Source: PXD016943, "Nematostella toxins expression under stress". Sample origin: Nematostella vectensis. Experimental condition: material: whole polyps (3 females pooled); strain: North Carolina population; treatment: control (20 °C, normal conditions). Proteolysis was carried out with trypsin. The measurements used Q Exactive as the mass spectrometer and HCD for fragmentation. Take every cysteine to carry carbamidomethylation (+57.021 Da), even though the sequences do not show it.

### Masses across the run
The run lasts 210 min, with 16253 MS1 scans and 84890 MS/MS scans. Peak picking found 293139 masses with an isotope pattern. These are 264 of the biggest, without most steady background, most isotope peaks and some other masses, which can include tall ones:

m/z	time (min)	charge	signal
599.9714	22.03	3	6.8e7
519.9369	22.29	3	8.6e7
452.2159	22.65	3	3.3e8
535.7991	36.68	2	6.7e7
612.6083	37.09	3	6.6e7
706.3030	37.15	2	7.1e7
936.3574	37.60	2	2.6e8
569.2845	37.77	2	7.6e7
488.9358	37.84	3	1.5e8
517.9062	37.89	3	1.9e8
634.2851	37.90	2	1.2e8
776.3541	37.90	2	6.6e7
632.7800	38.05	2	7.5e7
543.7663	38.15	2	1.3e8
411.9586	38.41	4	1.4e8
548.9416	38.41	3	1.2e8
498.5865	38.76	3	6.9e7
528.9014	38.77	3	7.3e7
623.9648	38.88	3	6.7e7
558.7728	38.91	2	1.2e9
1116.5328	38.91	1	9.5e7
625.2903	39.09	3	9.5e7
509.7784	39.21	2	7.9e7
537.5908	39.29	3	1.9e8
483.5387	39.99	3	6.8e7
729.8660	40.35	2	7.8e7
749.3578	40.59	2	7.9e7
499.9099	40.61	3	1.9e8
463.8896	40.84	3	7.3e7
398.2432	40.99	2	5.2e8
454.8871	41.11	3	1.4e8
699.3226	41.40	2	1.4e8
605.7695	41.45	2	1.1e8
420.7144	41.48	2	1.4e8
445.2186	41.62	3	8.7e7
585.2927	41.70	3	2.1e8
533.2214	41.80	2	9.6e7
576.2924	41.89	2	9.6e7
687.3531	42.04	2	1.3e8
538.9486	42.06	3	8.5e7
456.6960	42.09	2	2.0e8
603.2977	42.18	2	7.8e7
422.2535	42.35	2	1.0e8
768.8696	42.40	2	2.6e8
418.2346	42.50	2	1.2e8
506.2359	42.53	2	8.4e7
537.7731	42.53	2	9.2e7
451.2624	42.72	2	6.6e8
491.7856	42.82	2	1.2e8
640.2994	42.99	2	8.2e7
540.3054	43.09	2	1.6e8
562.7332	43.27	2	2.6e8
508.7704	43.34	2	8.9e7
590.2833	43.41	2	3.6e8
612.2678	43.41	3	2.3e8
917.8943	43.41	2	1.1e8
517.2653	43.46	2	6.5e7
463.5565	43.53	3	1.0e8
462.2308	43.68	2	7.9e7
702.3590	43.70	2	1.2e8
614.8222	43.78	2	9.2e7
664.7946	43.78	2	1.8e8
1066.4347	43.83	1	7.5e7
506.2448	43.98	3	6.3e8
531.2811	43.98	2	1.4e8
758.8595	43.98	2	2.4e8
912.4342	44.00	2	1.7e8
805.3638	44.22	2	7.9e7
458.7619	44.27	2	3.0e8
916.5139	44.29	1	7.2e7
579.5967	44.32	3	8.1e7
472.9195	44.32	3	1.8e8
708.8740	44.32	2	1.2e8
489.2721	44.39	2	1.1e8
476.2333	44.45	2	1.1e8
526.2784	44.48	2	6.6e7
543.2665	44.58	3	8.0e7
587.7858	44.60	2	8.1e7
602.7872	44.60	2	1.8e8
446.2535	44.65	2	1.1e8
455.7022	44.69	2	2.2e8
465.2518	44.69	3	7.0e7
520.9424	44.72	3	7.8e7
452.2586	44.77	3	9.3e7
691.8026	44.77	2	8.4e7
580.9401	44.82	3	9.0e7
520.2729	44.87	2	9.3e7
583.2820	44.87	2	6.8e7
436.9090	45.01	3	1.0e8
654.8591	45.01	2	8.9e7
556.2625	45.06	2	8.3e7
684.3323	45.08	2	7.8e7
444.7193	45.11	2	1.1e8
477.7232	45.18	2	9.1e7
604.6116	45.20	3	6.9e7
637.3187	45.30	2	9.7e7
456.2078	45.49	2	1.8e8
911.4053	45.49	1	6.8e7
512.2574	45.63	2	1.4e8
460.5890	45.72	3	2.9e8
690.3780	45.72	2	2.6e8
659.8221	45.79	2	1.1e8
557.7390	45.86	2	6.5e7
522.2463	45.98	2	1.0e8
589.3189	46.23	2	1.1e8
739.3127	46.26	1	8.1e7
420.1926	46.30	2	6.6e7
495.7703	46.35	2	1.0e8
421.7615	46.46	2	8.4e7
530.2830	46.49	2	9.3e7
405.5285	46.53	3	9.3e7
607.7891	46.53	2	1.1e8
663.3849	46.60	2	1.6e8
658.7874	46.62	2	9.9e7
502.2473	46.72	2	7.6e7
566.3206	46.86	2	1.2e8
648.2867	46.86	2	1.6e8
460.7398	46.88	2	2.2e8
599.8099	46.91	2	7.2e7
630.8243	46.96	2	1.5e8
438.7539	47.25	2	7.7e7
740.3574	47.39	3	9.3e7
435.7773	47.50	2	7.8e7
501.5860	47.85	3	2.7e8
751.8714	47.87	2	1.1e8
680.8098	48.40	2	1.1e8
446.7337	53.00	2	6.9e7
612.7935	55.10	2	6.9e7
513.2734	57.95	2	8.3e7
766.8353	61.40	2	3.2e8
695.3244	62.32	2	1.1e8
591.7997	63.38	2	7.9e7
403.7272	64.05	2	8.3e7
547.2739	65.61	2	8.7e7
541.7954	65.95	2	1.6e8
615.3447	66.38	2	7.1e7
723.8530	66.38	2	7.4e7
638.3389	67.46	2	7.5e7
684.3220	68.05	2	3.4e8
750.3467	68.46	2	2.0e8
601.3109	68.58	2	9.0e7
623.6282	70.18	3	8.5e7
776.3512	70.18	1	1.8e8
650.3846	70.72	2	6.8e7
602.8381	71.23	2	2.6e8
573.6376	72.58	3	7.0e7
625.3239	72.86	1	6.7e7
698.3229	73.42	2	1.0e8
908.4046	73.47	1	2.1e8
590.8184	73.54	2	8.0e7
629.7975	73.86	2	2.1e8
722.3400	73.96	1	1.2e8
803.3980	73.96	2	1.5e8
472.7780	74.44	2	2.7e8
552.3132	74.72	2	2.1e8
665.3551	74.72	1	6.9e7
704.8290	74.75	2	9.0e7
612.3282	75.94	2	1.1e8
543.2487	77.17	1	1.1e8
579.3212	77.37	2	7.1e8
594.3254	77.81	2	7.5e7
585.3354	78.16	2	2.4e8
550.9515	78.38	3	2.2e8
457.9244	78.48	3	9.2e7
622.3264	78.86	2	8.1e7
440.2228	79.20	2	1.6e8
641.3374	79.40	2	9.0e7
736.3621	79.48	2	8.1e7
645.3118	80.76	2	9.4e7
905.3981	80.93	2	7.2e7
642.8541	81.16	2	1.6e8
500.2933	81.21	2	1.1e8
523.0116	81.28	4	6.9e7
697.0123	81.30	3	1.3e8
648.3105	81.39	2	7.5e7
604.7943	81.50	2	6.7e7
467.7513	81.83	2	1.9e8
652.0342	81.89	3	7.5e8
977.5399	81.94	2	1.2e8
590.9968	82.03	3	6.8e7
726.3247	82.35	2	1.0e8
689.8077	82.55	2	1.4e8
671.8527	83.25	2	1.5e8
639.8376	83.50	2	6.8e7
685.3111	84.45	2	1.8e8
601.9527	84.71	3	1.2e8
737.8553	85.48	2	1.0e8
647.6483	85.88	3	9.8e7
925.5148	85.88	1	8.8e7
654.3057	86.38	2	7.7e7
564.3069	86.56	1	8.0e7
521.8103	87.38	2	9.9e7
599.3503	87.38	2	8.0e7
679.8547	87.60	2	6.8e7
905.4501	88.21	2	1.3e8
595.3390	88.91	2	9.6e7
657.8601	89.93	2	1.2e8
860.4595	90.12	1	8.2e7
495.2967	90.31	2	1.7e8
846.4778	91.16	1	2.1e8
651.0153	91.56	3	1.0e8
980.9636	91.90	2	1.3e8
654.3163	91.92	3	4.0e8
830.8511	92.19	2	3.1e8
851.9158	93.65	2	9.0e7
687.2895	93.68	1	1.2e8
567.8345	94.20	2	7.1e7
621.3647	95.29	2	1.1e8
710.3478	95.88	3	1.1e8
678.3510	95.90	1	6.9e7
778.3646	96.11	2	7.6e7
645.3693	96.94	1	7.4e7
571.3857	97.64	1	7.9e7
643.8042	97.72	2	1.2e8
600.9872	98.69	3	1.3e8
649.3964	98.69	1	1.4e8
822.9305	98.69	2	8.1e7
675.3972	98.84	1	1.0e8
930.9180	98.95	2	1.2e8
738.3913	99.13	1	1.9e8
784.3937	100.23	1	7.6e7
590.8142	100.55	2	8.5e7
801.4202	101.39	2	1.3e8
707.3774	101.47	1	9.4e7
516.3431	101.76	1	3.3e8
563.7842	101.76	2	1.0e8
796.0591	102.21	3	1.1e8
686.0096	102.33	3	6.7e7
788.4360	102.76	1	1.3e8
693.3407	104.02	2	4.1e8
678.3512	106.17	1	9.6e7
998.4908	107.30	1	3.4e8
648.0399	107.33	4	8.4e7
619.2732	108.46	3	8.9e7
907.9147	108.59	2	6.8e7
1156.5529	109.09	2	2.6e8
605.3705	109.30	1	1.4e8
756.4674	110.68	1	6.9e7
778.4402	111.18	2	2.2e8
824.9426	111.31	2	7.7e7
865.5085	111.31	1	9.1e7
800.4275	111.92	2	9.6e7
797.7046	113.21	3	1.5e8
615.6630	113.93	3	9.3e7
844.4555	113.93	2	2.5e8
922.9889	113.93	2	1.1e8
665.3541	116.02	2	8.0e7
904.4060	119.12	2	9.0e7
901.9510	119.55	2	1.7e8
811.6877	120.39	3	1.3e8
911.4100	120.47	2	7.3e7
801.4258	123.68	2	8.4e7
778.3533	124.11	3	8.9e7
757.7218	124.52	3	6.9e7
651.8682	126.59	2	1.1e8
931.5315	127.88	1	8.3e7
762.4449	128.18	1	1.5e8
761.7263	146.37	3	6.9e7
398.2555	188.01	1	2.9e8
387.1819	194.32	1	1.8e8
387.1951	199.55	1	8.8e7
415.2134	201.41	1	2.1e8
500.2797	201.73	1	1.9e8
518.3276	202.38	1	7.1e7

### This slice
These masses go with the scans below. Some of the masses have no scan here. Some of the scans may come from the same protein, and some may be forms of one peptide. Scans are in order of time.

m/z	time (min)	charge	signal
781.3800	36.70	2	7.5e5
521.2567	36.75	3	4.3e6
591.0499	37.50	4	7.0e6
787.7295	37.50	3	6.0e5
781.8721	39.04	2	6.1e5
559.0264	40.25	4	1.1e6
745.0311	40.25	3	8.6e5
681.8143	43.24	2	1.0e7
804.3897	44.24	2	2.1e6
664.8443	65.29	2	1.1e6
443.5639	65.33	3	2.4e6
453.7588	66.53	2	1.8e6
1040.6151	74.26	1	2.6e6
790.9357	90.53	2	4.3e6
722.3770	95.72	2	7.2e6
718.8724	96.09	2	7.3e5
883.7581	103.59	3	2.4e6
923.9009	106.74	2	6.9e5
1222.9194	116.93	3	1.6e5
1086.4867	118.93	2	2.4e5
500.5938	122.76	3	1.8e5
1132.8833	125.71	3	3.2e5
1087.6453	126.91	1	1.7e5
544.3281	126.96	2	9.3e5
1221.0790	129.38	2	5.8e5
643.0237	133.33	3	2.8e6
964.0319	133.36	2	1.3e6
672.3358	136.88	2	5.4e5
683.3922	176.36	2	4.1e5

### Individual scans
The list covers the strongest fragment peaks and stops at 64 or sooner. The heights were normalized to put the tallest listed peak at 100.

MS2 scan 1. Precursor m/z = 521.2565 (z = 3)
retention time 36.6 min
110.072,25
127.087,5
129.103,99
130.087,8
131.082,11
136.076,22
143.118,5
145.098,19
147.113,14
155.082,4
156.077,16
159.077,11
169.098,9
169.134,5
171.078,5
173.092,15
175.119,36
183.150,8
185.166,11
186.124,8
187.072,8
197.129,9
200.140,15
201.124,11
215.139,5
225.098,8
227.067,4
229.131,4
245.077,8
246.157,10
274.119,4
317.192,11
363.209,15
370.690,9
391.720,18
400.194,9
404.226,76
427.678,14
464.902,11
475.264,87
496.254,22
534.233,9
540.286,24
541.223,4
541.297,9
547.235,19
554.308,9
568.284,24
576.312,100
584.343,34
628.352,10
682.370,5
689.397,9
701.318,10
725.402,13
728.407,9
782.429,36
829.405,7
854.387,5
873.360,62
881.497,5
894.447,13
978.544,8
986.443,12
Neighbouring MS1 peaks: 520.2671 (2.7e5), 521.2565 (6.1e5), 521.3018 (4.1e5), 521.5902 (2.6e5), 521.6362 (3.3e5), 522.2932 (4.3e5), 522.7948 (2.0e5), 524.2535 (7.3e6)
Sequence: AKENGEEDITASAAR
Est. probability: 99%
Runners-up: none close
Matched peaks: 175.119 [y1 +R], 246.157 [y2 +A], 317.192 [y3 +A], 404.226 [y4 +S], 475.264 [y5 +A], 576.312 [y6 +T], 689.397 [y7 +I], 200.140 [b2 +AK], 873.360 [b8], 986.443 [b9 +I], 229.131 [y2-NH3]
Likely also present: KIENVPVGPNNRPK (3+, m/z 521.30): 147.113 [y1], 584.343 [b5], 628.352 [y5], 725.402 [y6], 782.429 [y7], 881.497 [y8], 978.544 [y9]

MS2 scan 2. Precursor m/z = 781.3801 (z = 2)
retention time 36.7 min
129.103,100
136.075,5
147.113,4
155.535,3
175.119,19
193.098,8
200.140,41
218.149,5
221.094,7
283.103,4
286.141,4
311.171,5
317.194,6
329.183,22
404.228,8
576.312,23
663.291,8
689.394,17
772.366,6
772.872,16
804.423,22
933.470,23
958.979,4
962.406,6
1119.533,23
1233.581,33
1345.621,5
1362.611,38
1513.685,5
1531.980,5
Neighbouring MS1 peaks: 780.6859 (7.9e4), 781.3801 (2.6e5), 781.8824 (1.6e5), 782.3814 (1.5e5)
Same neutral mass as scan 1, in a different charge state and at about the same time. Recurring here: scan 1's b2, y1, y3, y4, y6 and y7.
Sequence: AKENGEEDITASAAR
Est. probability: 99%
Runners-up: none close
Matched peaks: 175.119 [y1 +R], 317.194 [y3 +AA], 404.228 [y4 +S], 576.312 [y6 +TA], 689.394 [y7 +I], 804.423 [y8 +D], 933.470 [y9 +E], 1119.533 [y11 +GE], 1233.581 [y12 +N], 1362.611 [y13 +E], 200.140 [b2 +AK], 329.183 [b3 +E], 311.171 [b3-H2O], 772.366 [precursor-H2O 2+], 772.872 [precursor-NH3 2+]

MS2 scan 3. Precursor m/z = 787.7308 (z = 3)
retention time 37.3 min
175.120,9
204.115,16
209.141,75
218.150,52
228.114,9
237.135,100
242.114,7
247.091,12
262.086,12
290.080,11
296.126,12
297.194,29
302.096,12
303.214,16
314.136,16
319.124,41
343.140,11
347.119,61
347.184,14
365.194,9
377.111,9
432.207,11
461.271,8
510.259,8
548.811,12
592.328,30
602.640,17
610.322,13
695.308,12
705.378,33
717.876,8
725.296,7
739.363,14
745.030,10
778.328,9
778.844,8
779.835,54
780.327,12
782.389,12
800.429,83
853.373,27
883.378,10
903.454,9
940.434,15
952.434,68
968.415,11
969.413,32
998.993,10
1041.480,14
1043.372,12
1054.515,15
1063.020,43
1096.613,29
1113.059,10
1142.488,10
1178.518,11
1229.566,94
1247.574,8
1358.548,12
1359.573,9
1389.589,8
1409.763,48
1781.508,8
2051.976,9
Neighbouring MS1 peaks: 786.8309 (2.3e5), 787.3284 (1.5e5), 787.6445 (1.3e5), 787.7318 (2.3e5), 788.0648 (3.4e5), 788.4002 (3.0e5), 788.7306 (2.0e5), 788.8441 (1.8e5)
Sequence: HVQECAQVPESPAKPSTPDRK
Est. probability: 90%
Runners-up: none close
Matched peaks: 303.214 [y2 +RK], 800.429 [y7], 1096.613 [y10 +PAK], 548.811 [y10 2+], 592.328 [y11 2+ +S], 705.378 [y13 2+ +PE], 998.993 [y18 2+], 1063.020 [y19 2+ +Q], 237.135 [b2 +HV], 365.194 [b3 +Q], 725.296 [b6 +ECA], 853.373 [b7 +Q], 952.434 [b8 +V], 1178.518 [b10 +PE], 1054.515 [y19-NH3 2+], 347.184 [b3-H2O], 319.124 [b5-NH3 2+], 209.141 [a2], 262.086 [internal-EC-CO], 290.080 [internal-EC], 296.126 [internal-PES-H2O], 297.194 [internal-PAK], 314.136 [internal-PES], 610.322 [internal-PESPAK]

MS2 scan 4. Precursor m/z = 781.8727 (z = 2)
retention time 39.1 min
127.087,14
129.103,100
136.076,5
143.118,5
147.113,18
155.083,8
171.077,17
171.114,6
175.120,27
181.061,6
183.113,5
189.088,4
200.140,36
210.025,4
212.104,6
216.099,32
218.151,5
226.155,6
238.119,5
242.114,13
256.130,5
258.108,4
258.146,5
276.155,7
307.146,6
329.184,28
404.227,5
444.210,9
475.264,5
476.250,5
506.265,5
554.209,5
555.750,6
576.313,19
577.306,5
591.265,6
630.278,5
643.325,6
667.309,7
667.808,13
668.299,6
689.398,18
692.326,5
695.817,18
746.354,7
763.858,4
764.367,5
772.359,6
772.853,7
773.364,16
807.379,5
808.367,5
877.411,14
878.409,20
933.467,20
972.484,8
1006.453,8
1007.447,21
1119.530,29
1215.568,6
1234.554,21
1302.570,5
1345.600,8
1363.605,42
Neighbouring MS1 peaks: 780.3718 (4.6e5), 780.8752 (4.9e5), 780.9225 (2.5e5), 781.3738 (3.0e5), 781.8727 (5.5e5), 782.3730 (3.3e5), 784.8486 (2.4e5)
Compared with scan 1, the neutral mass is about 0.98 Da heavier. Shared peaks include scan 1's b2, y1, y4, y5, y6 and y7.
Sequence: AKEN[+0.9840]GEEDITASAAR
Est. probability: 99%
Runners-up: none close
Matched peaks: 175.120 [y1 +R], 404.227 [y4 +SAA], 475.264 [y5 +A], 576.313 [y6 +T], 689.398 [y7 +I], 933.467 [y9 +ED], 1119.530 [y11 +GE], 1234.554 [y12 +N[+0.9840]], 1363.605 [y13 +E], 746.354 [y14 2+ +K], 200.140 [b2 +AK], 329.184 [b3 +E], 444.210 [b4 +N[+0.9840]], 630.278 [b6 +GE], 1345.600 [y13-H2O], 183.113 [b2-NH3], 773.364 [precursor-NH3 2+]

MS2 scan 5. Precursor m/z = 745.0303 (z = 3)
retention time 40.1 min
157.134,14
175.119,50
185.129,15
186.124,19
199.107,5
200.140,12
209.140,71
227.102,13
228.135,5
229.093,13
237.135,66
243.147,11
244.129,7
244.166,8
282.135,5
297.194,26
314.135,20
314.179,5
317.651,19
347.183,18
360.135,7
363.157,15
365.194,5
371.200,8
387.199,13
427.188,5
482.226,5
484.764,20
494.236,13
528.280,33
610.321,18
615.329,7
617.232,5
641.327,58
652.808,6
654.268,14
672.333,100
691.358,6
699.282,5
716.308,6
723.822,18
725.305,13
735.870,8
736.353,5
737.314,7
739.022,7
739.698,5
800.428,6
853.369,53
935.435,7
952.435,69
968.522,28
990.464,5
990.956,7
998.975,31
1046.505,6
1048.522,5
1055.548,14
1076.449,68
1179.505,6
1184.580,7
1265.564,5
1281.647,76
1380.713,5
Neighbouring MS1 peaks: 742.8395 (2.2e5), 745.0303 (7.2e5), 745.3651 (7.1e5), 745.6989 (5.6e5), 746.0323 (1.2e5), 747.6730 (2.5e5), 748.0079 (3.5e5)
Against scan 3, the neutral mass is about 128.10 Da lighter. Recurring here: that scan's b2, b3, b6, b7 and b8. Moved by the same mass, divided by the ion's charge: scan 3's y7 to 672.333 (y6 here), y10 to 968.522 (y9 here), y10 2+ to 484.764 (y9 2+ here), y11 2+ to 528.280 (y10 2+ here), y13 2+ to 641.327 (y12 2+ here).
Sequence: HVQECAQVPESPAKPSTPDR
Est. probability: 99%
Runners-up: none close
Matched peaks: 175.119 [y1 +R], 387.199 [y3 +PD], 672.333 [y6 +PST], 800.428 [y7 +K], 968.522 [y9 +PA], 484.764 [y9 2+], 1055.548 [y10 +S], 528.280 [y10 2+], 1281.647 [y12 +PE], 641.327 [y12 2+], 1380.713 [y13 +V], 998.975 [y18 2+], 1048.522 [y19 2+ +V], 237.135 [b2 +HV], 365.194 [b3 +Q], 494.236 [b4 +E], 654.268 [b5 +C], 725.305 [b6 +A], 363.157 [b6 2+], 853.369 [b7 +Q], 427.188 [b7 2+], 952.435 [b8 +V], 1265.564 [b11 +PES], 990.464 [y18-NH3 2+], 347.183 [b3-H2O], 209.140 [a2], 739.022 [precursor-H2O 3+], 199.107 [internal-TP], 200.140 [internal-AK], 227.102 [internal-PE], 228.135 [internal-VQ], 297.194 [internal-PAK], 314.135 [internal-PES], 360.135 [internal-CAQ], 482.226 [internal-PESPA], 610.321 [internal-PESPAK]

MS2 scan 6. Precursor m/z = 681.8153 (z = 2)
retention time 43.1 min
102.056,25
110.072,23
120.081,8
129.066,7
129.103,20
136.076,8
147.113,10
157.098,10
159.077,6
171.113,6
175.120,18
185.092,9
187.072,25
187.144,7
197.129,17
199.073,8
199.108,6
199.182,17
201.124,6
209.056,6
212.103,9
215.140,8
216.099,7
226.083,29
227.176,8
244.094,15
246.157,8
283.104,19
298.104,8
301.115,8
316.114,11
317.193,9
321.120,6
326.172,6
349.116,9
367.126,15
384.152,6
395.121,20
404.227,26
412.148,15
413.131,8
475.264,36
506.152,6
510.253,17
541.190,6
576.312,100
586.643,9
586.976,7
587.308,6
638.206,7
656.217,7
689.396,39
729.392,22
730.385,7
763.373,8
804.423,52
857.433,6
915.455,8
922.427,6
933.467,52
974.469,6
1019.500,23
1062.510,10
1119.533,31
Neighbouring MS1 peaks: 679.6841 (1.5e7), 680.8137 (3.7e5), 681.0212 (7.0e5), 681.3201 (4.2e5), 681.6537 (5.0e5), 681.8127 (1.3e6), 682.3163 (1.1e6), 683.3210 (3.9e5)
Relative to scan 2, this peptide measures about 199.13 Da lighter. Recurring here: that scan's y1, y3, y4, y6, y7, y8, y9 and y11.
Sequence: ENGEEDITASAAR
Est. probability: 99%
Runners-up: none close
Matched peaks: 175.120 [y1 +R], 246.157 [y2 +A], 317.193 [y3 +A], 404.227 [y4 +S], 475.264 [y5 +A], 576.312 [y6 +T], 689.396 [y7 +I], 804.423 [y8 +D], 933.467 [y9 +E], 1062.510 [y10 +E], 1119.533 [y11 +G], 244.094 [b2 +EN], 301.115 [b3 +G], 915.455 [y9-H2O], 226.083 [b2-H2O], 283.104 [b3-H2O], 412.148 [b4-H2O], 413.131 [b4-NH3], 541.190 [b5-H2O], 656.217 [b6-H2O], 102.056 [a1], 216.099 [a2], 159.077 [internal-AS], 187.072 [internal-GE], 187.144 [internal-IT-CO], 197.129 [internal-IT-H2O], 215.140 [internal-IT], 298.104 [internal-GEE-H2O], 316.114 [internal-GEE]

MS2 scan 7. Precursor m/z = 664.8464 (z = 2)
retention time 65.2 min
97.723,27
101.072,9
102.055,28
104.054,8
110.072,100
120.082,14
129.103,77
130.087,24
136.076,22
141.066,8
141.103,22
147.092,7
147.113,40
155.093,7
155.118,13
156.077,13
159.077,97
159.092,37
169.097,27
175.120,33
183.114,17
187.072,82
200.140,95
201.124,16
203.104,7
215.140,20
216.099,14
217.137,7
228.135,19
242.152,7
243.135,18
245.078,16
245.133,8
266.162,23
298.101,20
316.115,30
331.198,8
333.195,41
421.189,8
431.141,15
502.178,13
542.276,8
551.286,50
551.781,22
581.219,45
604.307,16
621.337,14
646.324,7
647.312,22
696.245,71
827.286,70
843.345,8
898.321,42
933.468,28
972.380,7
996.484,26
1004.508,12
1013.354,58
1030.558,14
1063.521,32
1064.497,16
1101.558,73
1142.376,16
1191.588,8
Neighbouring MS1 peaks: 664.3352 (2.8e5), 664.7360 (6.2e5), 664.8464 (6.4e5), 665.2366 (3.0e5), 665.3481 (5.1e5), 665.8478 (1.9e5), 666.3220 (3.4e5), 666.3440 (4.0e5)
Sequence: HKDEMLLEWK
Est. probability: 90%
Runners-up: none close
Matched peaks: 147.113 [y1 +K], 333.195 [y2 +W], 1063.521 [y8], 1191.588 [y9 +K], 266.162 [b2 +HK], 996.484 [b8], 129.103 [y1-H2O], 130.087 [y1-NH3], 102.055 [E immonium], 104.054 [M immonium], 110.072 [H immonium], 159.092 [W immonium]
Likely also present: DAEDAMDCMDR (2+, m/z 664.74): 175.120 [y1], 187.072 [b2], 316.115 [b3], 421.189 [y3], 431.141 [b4], 502.178 [b5], 581.219 [y4], 696.245 [y5], 827.286 [y6], 898.321 [y7], 1013.354 [y8]

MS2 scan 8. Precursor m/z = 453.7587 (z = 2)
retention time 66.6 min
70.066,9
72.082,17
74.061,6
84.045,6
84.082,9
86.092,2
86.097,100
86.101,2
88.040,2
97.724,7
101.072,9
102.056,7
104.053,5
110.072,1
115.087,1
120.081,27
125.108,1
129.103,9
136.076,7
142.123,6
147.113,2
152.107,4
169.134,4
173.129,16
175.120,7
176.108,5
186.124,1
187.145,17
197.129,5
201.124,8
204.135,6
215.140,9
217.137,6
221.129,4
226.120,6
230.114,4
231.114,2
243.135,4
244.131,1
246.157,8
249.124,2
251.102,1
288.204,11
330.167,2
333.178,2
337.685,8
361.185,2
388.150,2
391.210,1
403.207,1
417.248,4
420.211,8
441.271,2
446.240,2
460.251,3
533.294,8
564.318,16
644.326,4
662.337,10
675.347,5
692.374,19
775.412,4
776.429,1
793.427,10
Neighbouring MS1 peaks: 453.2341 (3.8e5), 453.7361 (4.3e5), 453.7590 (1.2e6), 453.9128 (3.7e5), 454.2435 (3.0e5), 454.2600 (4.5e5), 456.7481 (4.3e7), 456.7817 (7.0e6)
Sequence: LTQFELR
Est. probability: 99%
Runners-up: none close
Matched peaks: 175.120 [y1 +R], 288.204 [y2 +L], 417.248 [y3 +E], 564.318 [y4 +F], 692.374 [y5 +Q], 793.427 [y6 +T], 215.140 [b2 +LT], 675.347 [y5-NH3], 337.685 [y5-H2O 2+], 775.412 [y6-H2O], 197.129 [b2-H2O], 187.145 [a2], 230.114 [internal-TQ], 243.135 [internal-EL], 74.061 [T immonium], 84.045 [E-H2O immonium], 86.097 [L/I immonium], 101.072 [Q immonium], 102.056 [E immonium], 120.081 [F immonium]

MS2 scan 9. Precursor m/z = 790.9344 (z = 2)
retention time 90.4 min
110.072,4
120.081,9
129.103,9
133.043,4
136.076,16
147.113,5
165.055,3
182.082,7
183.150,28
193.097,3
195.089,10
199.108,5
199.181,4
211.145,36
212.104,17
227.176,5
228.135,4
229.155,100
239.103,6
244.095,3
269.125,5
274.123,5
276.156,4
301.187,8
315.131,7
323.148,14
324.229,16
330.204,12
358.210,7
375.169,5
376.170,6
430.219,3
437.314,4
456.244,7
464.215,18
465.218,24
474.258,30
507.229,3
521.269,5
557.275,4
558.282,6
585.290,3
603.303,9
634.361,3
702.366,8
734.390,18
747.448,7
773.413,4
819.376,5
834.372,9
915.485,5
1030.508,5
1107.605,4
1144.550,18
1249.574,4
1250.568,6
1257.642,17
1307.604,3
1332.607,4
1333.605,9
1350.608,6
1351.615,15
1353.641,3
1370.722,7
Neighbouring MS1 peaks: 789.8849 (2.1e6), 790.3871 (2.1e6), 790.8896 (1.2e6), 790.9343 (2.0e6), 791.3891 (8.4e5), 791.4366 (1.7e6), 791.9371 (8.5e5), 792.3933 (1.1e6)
Sequence: IPILNDNVVEPTEK
Est. probability: 99%
Runners-up: none close
Matched peaks: 147.113 [y1 +K], 276.156 [y2 +E], 474.258 [y4 +PT], 603.303 [y5 +E], 702.366 [y6 +V], 915.485 [y8 +NV], 1030.508 [y9 +D], 1144.550 [y10 +N], 1257.642 [y11 +L], 1370.722 [y12 +I], 734.390 [y13 2+ +P], 211.145 [b2 +IP], 324.229 [b3 +I], 437.314 [b4 +L], 1107.605 [b10], 129.103 [y1-H2O], 456.244 [y4-H2O], 585.290 [y5-H2O], 183.150 [a2]

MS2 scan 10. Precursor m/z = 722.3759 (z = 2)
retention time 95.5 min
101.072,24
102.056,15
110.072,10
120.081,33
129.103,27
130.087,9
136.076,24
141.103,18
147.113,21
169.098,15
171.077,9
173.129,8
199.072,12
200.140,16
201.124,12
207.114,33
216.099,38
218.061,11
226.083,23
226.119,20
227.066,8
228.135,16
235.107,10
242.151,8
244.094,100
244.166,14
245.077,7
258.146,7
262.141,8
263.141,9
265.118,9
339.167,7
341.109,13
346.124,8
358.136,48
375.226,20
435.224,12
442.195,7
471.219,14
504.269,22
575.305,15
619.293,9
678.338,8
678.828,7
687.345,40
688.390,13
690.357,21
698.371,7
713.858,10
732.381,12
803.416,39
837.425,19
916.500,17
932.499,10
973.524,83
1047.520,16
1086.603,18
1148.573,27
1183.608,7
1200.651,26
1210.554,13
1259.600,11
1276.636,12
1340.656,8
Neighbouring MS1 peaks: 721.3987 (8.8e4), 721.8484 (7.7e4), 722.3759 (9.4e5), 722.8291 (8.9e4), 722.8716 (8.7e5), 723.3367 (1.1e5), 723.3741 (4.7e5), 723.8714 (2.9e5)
Sequence: NENLGIDLAEVEK
Est. probability: 99%
Runners-up: none close
Matched peaks: 147.113 [y1 +K], 375.226 [y3 +VE], 504.269 [y4 +E], 575.305 [y5 +A], 688.390 [y6 +L], 803.416 [y7 +D], 916.500 [y8 +I], 973.524 [y9 +G], 1086.603 [y10 +L], 1200.651 [y11 +N], 244.094 [b2 +NE], 358.136 [b3 +N], 471.219 [b4 +L], 129.103 [y1-H2O], 130.087 [y1-NH3], 258.146 [y2-H2O], 226.083 [b2-H2O], 227.066 [b2-NH3], 341.109 [b3-NH3], 216.099 [a2], 713.858 [precursor-NH3 2+], 200.140 [internal-NL-CO], 228.135 [internal-NL], 102.056 [E immonium]

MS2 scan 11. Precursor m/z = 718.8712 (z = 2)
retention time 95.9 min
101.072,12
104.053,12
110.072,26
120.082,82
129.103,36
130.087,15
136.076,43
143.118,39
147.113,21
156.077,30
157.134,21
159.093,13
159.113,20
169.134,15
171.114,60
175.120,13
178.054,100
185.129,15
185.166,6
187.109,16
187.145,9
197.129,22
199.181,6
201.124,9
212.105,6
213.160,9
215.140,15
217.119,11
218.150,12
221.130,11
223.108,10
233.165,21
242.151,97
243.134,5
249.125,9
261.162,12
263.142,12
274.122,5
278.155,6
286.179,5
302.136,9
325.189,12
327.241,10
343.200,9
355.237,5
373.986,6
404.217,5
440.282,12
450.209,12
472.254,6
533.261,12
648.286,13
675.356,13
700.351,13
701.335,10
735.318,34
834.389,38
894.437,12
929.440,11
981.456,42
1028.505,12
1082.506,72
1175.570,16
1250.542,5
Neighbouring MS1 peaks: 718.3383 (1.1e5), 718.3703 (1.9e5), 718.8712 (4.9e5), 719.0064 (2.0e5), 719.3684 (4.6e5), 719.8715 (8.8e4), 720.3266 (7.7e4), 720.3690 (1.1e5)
Sequence: GLAITFVSDEADAK
Est. probability: 99%
Runners-up: none close
Matched peaks: 147.113 [y1 +K], 218.150 [y2 +A], 404.217 [y4 +AD], 533.261 [y5 +E], 648.286 [y6 +D], 735.318 [y7 +S], 834.389 [y8 +V], 981.456 [y9 +F], 1082.506 [y10 +T], 171.114 [b2 +GL], 242.151 [b3 +A], 355.237 [b4 +I], 129.103 [y1-H2O], 130.087 [y1-NH3], 201.124 [y2-NH3], 143.118 [a2], 327.241 [a4], 157.134 [internal-LA-CO], 159.113 [internal-VS-CO], 185.129 [internal-LA], 187.109 [internal-VS], 187.145 [internal-IT-CO], 197.129 [internal-IT-H2O], 215.140 [internal-IT], 221.130 [internal-TF-CO], 249.125 [internal-TF], 286.179 [internal-AIT], 302.136 [internal-VSD], 120.082 [F immonium]

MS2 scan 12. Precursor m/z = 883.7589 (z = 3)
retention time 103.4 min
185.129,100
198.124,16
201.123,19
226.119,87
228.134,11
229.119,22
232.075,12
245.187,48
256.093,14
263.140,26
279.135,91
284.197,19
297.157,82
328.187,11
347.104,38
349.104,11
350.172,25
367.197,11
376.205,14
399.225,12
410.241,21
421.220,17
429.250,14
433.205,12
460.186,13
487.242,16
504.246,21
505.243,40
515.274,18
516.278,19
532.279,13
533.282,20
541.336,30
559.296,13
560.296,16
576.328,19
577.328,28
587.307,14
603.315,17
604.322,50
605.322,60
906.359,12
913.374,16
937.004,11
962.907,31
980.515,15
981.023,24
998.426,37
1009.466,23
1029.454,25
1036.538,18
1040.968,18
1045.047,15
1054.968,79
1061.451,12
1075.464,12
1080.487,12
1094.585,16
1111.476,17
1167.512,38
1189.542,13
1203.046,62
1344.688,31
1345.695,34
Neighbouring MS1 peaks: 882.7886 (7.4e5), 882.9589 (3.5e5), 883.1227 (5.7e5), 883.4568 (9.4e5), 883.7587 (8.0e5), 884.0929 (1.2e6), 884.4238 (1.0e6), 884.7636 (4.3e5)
Sequence: AIVDCGFEHPSEVQHECIPQAIL
Est. probability: 90%
Runners-up: none close
Matched peaks: 245.187 [y2 +IL], 541.336 [y5 +PQA], 185.129 [b2 +AI], 284.197 [b3 +V], 399.225 [b4 +D], 1029.454 [b9], 998.426 [b17 2+], 1054.968 [b18 2+ +I], 1167.512 [b20 2+ +PQ], 1203.046 [b21 2+ +A], 297.157 [internal-PQA], 328.187 [internal-IVD], 410.241 [internal-IPQA]

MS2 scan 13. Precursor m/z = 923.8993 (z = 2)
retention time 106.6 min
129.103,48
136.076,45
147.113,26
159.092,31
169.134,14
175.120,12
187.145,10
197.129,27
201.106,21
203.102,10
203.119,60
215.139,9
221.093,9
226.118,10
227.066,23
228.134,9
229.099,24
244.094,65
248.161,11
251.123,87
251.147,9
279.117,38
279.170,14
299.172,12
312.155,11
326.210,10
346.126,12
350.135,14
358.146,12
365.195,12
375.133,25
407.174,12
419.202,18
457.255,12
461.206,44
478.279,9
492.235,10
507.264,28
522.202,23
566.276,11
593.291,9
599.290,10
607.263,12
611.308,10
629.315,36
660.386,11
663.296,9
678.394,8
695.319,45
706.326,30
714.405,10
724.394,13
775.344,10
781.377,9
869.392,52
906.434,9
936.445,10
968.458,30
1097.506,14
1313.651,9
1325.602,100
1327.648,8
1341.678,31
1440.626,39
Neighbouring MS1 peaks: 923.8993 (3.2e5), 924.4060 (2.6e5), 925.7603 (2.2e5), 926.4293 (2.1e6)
Sequence: FMQDPMEVYVDDETK
Est. probability: 90%
Runners-up: none close
Matched peaks: 147.113 [y1 +K], 248.161 [y2 +T], 492.235 [y4 +DE], 607.263 [y5 +D], 706.326 [y6 +V], 869.392 [y7 +Y], 968.458 [y8 +V], 1097.506 [y9 +E], 1325.602 [y11 +PM], 663.296 [y11 2+], 1440.626 [y12 +D], 279.117 [b2 +FM], 407.174 [b3 +Q], 522.202 [b4 +D], 129.103 [y1-H2O], 251.123 [a2], 346.126 [internal-DET], 358.146 [internal-PME], 375.133 [internal-MQD], 136.076 [Y immonium]

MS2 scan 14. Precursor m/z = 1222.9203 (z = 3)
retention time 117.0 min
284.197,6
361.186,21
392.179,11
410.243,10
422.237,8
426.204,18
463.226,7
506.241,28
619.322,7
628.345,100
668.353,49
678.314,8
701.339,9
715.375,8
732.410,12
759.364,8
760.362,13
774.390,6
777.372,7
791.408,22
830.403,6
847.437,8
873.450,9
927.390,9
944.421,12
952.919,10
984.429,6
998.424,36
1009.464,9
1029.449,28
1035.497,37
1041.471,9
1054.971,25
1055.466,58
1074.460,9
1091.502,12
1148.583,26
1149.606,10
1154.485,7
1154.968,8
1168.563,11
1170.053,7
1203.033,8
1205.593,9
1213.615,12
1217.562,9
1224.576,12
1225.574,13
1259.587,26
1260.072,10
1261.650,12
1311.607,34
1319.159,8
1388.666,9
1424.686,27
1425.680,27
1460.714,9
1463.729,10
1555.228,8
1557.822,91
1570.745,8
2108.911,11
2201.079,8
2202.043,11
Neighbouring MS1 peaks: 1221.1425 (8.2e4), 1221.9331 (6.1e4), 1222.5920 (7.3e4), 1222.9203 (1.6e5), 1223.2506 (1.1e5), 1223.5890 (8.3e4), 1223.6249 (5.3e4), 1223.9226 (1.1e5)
Sequence: AIVDCGFEHPSEVQHECIPQAILGMDIICQAK isolated at M+1
Est. probability: 90%
Runners-up: none close
Matched peaks: 506.241 [y4], 619.322 [y5 +I], 732.410 [y6 +I], 847.437 [y7 +D], 1035.497 [y9 +GM], 1148.583 [y10 +L], 1261.650 [y11 +I], 1557.822 [y14 +PQA], 1319.159 [y23 2+], 284.197 [b3 +AIV], 1029.449 [b9], 998.424 [b17 2+], 2108.911 [b18 +I], 1054.971 [b18 2+], 1203.033 [b21 2+ +PQA], 1259.587 [b22 2+ +I], 715.375 [y6-NH3], 830.403 [y7-NH3], 410.243 [internal-IPQA], 1055.466 [b18 2+ 13C]

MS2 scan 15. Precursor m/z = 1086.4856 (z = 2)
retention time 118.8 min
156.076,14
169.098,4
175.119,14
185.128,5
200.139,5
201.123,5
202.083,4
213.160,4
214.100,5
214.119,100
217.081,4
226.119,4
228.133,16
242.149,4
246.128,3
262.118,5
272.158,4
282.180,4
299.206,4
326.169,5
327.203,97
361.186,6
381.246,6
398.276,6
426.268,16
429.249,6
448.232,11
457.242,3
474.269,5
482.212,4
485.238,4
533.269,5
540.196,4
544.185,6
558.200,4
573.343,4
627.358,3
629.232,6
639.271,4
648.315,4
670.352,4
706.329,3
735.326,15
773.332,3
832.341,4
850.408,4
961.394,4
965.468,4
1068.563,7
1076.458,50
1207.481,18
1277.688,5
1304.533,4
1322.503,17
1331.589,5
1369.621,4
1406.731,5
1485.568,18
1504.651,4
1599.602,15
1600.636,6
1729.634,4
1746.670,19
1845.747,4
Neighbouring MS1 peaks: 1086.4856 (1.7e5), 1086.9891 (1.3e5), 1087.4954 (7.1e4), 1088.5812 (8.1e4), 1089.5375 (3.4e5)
Sequence: VNIVFNYDMPEDSDTYLH
Est. probability: 99%
Runners-up: none close
Matched peaks: 156.076 [y1 +H], 533.269 [y4 +TYL], 735.326 [y6 +SD], 1076.458 [y9 +PED], 1207.481 [y10 +M], 1322.503 [y11 +D], 1485.568 [y12 +Y], 1599.602 [y13 +N], 1746.670 [y14 +F], 1845.747 [y15 +V], 214.119 [b2 +VN], 327.203 [b3 +I], 426.268 [b4 +V], 573.343 [b5 +F], 965.468 [b8 +NYD], 832.341 [y7-H2O], 961.394 [y8-H2O], 1304.533 [y11-H2O], 1729.634 [y14-NH3], 670.352 [b6-NH3], 299.206 [a3], 398.276 [a4], 200.139 [internal-NI-CO], 213.160 [internal-IV], 217.081 [internal-DT], 228.133 [internal-NI], 262.118 [internal-FN], 361.186 [internal-VFN], 474.269 [internal-NIVF], 544.185 [internal-PEDSD]

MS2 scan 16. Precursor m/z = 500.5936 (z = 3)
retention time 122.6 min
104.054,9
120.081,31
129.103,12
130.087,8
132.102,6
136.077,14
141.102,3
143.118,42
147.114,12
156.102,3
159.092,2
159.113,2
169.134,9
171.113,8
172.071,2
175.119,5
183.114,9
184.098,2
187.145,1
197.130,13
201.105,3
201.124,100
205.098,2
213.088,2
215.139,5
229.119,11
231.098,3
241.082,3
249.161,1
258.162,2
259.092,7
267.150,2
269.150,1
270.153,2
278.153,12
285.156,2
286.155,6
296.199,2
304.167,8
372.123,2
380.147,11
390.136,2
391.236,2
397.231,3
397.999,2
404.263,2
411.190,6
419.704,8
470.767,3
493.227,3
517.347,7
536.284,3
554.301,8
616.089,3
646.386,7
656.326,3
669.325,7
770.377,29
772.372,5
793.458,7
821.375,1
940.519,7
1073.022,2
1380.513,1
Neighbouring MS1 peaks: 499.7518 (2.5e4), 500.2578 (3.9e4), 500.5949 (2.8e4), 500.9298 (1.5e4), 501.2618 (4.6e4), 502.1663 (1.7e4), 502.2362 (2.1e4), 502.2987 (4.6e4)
Sequence: GIEEMFFELTKR
Est. probability: 99%
Runners-up: none close
Matched peaks: 175.119 [y1 +R], 404.263 [y3 +TK], 517.347 [y4 +L], 646.386 [y5 +E], 793.458 [y6 +F], 397.231 [y6 2+], 940.519 [y7 +F], 470.767 [y7 2+], 536.284 [y8 2+ +M], 171.113 [b2 +GI], 656.326 [y10-H2O 2+], 411.190 [b4-H2O], 143.118 [a2], 372.123 [internal-EEM-H2O], 390.136 [internal-EEM], 104.054 [M immonium], 120.081 [F immonium]

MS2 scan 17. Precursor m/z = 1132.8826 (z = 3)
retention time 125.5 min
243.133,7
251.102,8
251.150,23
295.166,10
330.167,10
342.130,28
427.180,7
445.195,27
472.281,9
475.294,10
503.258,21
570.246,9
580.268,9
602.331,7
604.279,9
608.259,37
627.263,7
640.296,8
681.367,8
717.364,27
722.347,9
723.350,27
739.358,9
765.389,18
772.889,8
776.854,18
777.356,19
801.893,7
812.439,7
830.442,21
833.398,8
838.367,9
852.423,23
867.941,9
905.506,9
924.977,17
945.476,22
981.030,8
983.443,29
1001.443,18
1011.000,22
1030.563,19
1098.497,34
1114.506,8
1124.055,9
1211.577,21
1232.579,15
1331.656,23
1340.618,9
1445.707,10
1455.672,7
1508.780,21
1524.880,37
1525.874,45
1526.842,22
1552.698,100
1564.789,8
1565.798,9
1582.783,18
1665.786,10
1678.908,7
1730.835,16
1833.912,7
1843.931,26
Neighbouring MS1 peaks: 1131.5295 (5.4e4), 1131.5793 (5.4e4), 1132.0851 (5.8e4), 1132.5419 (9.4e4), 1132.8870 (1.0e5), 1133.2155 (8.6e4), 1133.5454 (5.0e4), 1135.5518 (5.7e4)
Sequence: TLNEVQDRFEVNVGELPDEIDMSYVEQAR isolated at M+1
Est. probability: 99%
Runners-up: none close
Matched peaks: 503.258 [y4], 602.331 [y5 +V], 765.389 [y6 +Y], 852.423 [y7 +S], 1098.497 [y9 +DM], 1211.577 [y10 +I], 1340.618 [y11 +E], 1552.698 [y13 +PD], 776.854 [y13 2+], 1665.786 [y14 +L], 833.398 [y14 2+], 1232.579 [b10], 1331.656 [b11 +V], 1445.707 [b12 +N], 723.350 [b12 2+], 772.889 [b13 2+ +V], 1730.835 [b15 +GE], 1843.931 [b16 +L], 342.130 [internal-PDE], 570.246 [internal-PDEID], 777.356 [y13 2+ 13C]

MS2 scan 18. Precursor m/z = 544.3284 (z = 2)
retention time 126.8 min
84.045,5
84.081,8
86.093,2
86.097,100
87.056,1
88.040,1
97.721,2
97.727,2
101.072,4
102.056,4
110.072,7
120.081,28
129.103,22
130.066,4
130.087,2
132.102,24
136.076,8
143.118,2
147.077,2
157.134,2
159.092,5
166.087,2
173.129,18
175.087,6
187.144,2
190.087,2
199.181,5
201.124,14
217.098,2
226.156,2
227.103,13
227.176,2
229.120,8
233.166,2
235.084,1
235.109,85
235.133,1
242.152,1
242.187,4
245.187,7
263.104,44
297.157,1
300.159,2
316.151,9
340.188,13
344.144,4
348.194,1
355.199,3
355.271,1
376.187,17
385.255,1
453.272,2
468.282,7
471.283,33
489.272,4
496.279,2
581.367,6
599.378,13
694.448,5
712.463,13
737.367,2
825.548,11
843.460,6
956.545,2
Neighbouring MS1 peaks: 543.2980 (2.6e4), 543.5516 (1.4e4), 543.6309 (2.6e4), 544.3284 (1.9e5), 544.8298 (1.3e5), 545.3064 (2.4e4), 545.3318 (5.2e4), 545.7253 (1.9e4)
Sequence: DFLLKPELL
Est. probability: 99%
Runners-up: none close
Matched peaks: 132.102 [y1 +L], 245.187 [y2 +L], 471.283 [y4 +PE], 599.378 [y5 +K], 712.463 [y6 +L], 825.548 [y7 +L], 263.104 [b2 +DF], 376.187 [b3 +L], 489.272 [b4 +L], 843.460 [b7 +KPE], 956.545 [b8 +L], 227.176 [y2-H2O], 453.272 [y4-H2O], 581.367 [y5-H2O], 694.448 [y6-H2O], 88.040 [a1], 235.109 [a2], 348.194 [a3], 226.156 [internal-KP], 227.103 [internal-PE], 242.187 [internal-LK], 340.188 [internal-PEL], 355.199 [internal-KPE], 355.271 [internal-LLK], 468.282 [internal-LKPE], 84.045 [E-H2O immonium], 84.081 [K-NH3 immonium], 86.097 [L/I immonium], 102.056 [E immonium], 120.081 [F immonium]

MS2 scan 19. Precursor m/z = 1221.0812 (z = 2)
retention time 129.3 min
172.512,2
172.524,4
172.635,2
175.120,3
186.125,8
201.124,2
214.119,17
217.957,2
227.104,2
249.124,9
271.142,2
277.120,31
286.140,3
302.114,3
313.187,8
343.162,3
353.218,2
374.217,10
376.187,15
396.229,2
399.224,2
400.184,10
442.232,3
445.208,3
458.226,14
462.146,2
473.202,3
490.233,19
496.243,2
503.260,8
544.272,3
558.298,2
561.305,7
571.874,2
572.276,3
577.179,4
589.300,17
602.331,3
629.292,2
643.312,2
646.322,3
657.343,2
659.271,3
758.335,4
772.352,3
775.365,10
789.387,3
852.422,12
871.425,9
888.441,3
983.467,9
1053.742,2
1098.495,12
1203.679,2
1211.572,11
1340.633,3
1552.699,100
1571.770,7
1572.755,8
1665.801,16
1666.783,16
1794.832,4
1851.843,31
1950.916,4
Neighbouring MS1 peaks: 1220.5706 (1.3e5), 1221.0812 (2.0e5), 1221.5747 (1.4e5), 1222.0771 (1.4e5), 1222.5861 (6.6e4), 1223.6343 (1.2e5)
Sequence: FEVNVGELPDEIDMSYVEQAR isolated at M+1
Est. probability: 99%
Runners-up: none close
Matched peaks: 175.120 [y1 +R], 374.217 [y3 +QA], 503.260 [y4 +E], 602.331 [y5 +V], 852.422 [y7 +SY], 983.467 [y8 +M], 1098.495 [y9 +D], 1211.572 [y10 +I], 1340.633 [y11 +E], 1552.699 [y13 +PD], 1665.801 [y14 +L], 1794.832 [y15 +E], 1851.843 [y16 +G], 1950.916 [y17 +V], 277.120 [b2 +FE], 376.187 [b3 +V], 490.233 [b4 +N], 589.300 [b5 +V], 646.322 [b6 +G], 775.365 [b7 +E], 888.441 [b8 +L], 473.202 [b4-NH3], 572.276 [b5-NH3], 629.292 [b6-NH3], 758.335 [b7-NH3], 871.425 [b8-NH3], 249.124 [a2], 561.305 [a5], 186.125 [internal-VN-CO], 214.119 [internal-VN], 271.142 [internal-NVG], 286.140 [internal-VGE], 313.187 [internal-VNV], 343.162 [internal-EVN], 399.224 [internal-VGEL], 400.184 [internal-NVGE], 442.232 [internal-EVNV]

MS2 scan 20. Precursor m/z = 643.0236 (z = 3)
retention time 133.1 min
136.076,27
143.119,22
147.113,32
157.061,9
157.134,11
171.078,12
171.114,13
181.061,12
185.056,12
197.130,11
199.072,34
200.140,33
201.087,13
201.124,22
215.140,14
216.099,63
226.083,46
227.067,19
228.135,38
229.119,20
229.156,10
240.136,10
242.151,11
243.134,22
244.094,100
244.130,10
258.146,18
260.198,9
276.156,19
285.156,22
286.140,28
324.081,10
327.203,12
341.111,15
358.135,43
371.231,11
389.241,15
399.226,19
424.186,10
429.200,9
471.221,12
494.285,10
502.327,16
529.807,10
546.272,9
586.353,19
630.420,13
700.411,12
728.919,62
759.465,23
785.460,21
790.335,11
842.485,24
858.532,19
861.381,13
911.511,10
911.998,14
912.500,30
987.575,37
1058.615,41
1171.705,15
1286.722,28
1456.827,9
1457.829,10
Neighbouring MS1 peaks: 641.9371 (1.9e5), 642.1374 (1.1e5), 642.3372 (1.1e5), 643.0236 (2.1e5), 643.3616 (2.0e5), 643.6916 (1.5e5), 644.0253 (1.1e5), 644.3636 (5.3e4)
Against scan 10, this peptide measures about 483.31 Da heavier. Shared peaks include that scan's b2, b3, b4 and y1. Shifted by that mass: that scan's y3 to 858.532 (y7 here), y4 to 987.575 (y8 here), y5 to 1058.615 (y9 here), y6 to 1171.705 (y10 here), y7 to 1286.722 (y11 here).
Sequence: NENLGIDLAEVEKLLEK
Est. probability: 99%
Runners-up: none close
Matched peaks: 147.113 [y1 +K], 276.156 [y2 +E], 389.241 [y3 +L], 502.327 [y4 +L], 630.420 [y5 +K], 759.465 [y6 +E], 858.532 [y7 +V], 987.575 [y8 +E], 1058.615 [y9 +A], 529.807 [y9 2+], 1171.705 [y10 +L], 586.353 [y10 2+], 1286.722 [y11 +D], 700.411 [y12 2+ +I], 1456.827 [y13 +G], 728.919 [y13 2+], 785.460 [y14 2+ +L], 842.485 [y15 2+ +N], 244.094 [b2 +NE], 358.135 [b3 +N], 471.221 [b4 +L], 258.146 [y2-H2O], 371.231 [y3-H2O], 226.083 [b2-H2O], 227.067 [b2-NH3], 341.111 [b3-NH3], 216.099 [a2], 143.119 [internal-LG-CO], 171.114 [internal-LG], 200.140 [internal-NL-CO], 201.087 [internal-AE], 201.124 [internal-ID-CO], 215.140 [internal-LE-CO], 228.135 [internal-NL], 229.119 [internal-ID], 243.134 [internal-LE], 285.156 [internal-NLG], 286.140 [internal-GID], 399.226 [internal-LGID], 429.200 [internal-DLAE], 1457.829 [y13 13C]

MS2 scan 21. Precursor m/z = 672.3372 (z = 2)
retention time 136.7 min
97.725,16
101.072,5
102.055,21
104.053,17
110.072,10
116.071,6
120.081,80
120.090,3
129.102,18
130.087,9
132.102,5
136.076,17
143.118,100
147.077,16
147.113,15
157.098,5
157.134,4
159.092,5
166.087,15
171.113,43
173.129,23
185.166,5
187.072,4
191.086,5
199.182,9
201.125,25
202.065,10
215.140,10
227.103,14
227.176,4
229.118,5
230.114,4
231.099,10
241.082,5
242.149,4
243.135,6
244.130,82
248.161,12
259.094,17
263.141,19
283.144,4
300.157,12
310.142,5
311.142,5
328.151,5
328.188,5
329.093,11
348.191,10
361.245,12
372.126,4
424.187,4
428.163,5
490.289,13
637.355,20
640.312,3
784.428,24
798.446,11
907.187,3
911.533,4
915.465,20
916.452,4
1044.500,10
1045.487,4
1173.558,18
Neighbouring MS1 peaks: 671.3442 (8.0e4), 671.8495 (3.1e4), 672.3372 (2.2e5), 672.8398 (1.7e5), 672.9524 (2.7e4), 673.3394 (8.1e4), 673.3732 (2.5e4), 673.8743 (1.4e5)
Relative to scan 16, this peptide measures about 156.10 Da lighter. Shared peaks include that scan's b2. Shifted by that mass: that scan's y3 to 248.161 (y2 here), y4 to 361.245 (y3 here), y5 to 490.289 (y4 here), y6 to 637.355 (y5 here), y7 to 784.428 (y6 here).
Sequence: GIEEMFFELTK
Est. probability: 99%
Runners-up: none close
Matched peaks: 147.113 [y1 +K], 248.161 [y2 +T], 361.245 [y3 +L], 490.289 [y4 +E], 637.355 [y5 +F], 784.428 [y6 +F], 915.465 [y7 +M], 1044.500 [y8 +E], 1173.558 [y9 +E], 171.113 [b2 +GI], 300.157 [b3 +E], 129.102 [y1-H2O], 130.087 [y1-NH3], 143.118 [a2], 215.140 [internal-LT], 231.099 [internal-EE-CO], 241.082 [internal-EE-H2O], 243.135 [internal-IE], 259.094 [internal-EE], 424.187 [internal-FFE], 102.055 [E immonium], 104.053 [M immonium], 120.081 [F immonium]

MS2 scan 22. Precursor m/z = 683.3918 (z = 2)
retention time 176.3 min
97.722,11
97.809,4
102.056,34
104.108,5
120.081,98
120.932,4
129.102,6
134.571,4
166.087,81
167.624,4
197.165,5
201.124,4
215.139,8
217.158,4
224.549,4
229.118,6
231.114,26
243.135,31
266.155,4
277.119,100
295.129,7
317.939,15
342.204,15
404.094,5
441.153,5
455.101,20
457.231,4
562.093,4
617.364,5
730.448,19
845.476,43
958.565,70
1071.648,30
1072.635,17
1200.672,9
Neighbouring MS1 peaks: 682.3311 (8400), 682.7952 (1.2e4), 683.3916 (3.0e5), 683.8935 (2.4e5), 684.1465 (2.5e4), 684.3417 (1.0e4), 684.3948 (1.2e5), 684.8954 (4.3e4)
Sequence: KLFDLLDLLEF
Est. probability: 99%
Runners-up: none close
Matched peaks: 166.087 [y1 +F], 295.129 [y2 +E], 617.364 [b5], 730.448 [b6 +L], 845.476 [b7 +D], 958.565 [b8 +L], 1071.648 [b9 +L], 1200.672 [b10 +E], 277.119 [y2-H2O], 201.124 [internal-DL-CO], 215.139 [internal-LE-CO], 229.118 [internal-DL], 243.135 [internal-LE], 342.204 [internal-DLL], 457.231 [internal-DLLD], 102.056 [E immonium], 120.081 [F immonium]

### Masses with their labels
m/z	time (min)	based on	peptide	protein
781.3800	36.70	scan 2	AKENGEEDITASAAR	Spectrin beta chain (A7S1C0)
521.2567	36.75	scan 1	AKENGEEDITASAAR	Spectrin beta chain (A7S1C0)
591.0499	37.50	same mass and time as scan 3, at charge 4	HVQECAQVPESPAKPSTPDRK	Spectrin beta chain (A7S1C0)
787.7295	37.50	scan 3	HVQECAQVPESPAKPSTPDRK	Spectrin beta chain (A7S1C0)
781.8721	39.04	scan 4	AKEN[+0.9840]GEEDITASAAR	Spectrin beta chain (A7S1C0)
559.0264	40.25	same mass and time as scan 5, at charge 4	HVQECAQVPESPAKPSTPDR	Spectrin beta chain (A7S1C0)
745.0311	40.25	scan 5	HVQECAQVPESPAKPSTPDR	Spectrin beta chain (A7S1C0)
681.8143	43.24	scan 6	ENGEEDITASAAR	Spectrin beta chain (A7S1C0)
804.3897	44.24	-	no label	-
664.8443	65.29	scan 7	HKDEMLLEWK	Spectrin beta chain (A7S1C0)
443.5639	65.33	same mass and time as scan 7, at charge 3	HKDEMLLEWK	Spectrin beta chain (A7S1C0)
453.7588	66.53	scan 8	LTQFELR	Spectrin beta chain (A7S1C0)
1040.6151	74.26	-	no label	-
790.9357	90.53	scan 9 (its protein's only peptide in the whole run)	IPILNDNVVEPTEK	Calx-beta domain-containing protein (A7S430) (rests on one peptide)
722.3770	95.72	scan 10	NENLGIDLAEVEK	Spectrin beta chain (A7S1C0)
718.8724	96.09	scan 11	GLAITFVSDEADAK	RNA helicase (A7RYW1)
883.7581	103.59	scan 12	AIVDCGFEHPSEVQHECIPQAIL	RNA helicase (A7RYW1)
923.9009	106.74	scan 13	FMQDPMEVYVDDETK	RNA helicase (A7RYW1)
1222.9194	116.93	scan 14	AIVDCGFEHPSEVQHECIPQAILGMDIICQAK isolated at M+1	RNA helicase (A7RYW1)
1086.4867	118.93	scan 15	VNIVFNYDMPEDSDTYLH	RNA helicase (A7RYW1)
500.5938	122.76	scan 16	GIEEMFFELTKR	Ras-related protein Rab-21 (A7SMT0)
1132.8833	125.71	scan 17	TLNEVQDRFEVNVGELPDEIDMSYVEQAR isolated at M+1	RNA helicase (A7RYW1)
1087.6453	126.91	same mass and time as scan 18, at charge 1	DFLLKPELL	RNA helicase (A7RYW1)
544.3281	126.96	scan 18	DFLLKPELL	RNA helicase (A7RYW1)
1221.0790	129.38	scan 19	FEVNVGELPDEIDMSYVEQAR isolated at M+1	RNA helicase (A7RYW1)
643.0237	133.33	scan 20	NENLGIDLAEVEKLLEK	Spectrin beta chain (A7S1C0)
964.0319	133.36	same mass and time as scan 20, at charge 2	NENLGIDLAEVEKLLEK	Spectrin beta chain (A7S1C0)
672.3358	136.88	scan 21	GIEEMFFELTK	Ras-related protein Rab-21 (A7SMT0)
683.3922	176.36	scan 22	KLFDLLDLLEF	RNA helicase (A7RYW1)

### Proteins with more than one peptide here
- Scans 1, 2, 3, 4, 5, 6, 7, 8, 10 and 20: 8 peptides of Spectrin beta chain (NEMVEDRAFT_v1g165235, A7S1C0). These scans cover residues 1978-1987, 2022-2038, 2059-2065, 2123-2137 and 2258-2278 of its 2297 residues.
- Scans 11, 12, 13, 14, 15, 17, 18, 19 and 22: 9 peptides of RNA helicase (NEMVEDRAFT_v1g236766, A7RYW1). These scans cover residues 51-59, 61-92, 244-258, 279-289, 358-375 and 387-429 of its 429 residues.
- Scans 16 and 21: 2 peptides of Ras-related protein Rab-21 (NEMVEDRAFT_v1g172228, A7SMT0). These scans cover residues 158-169 of its 216 residues.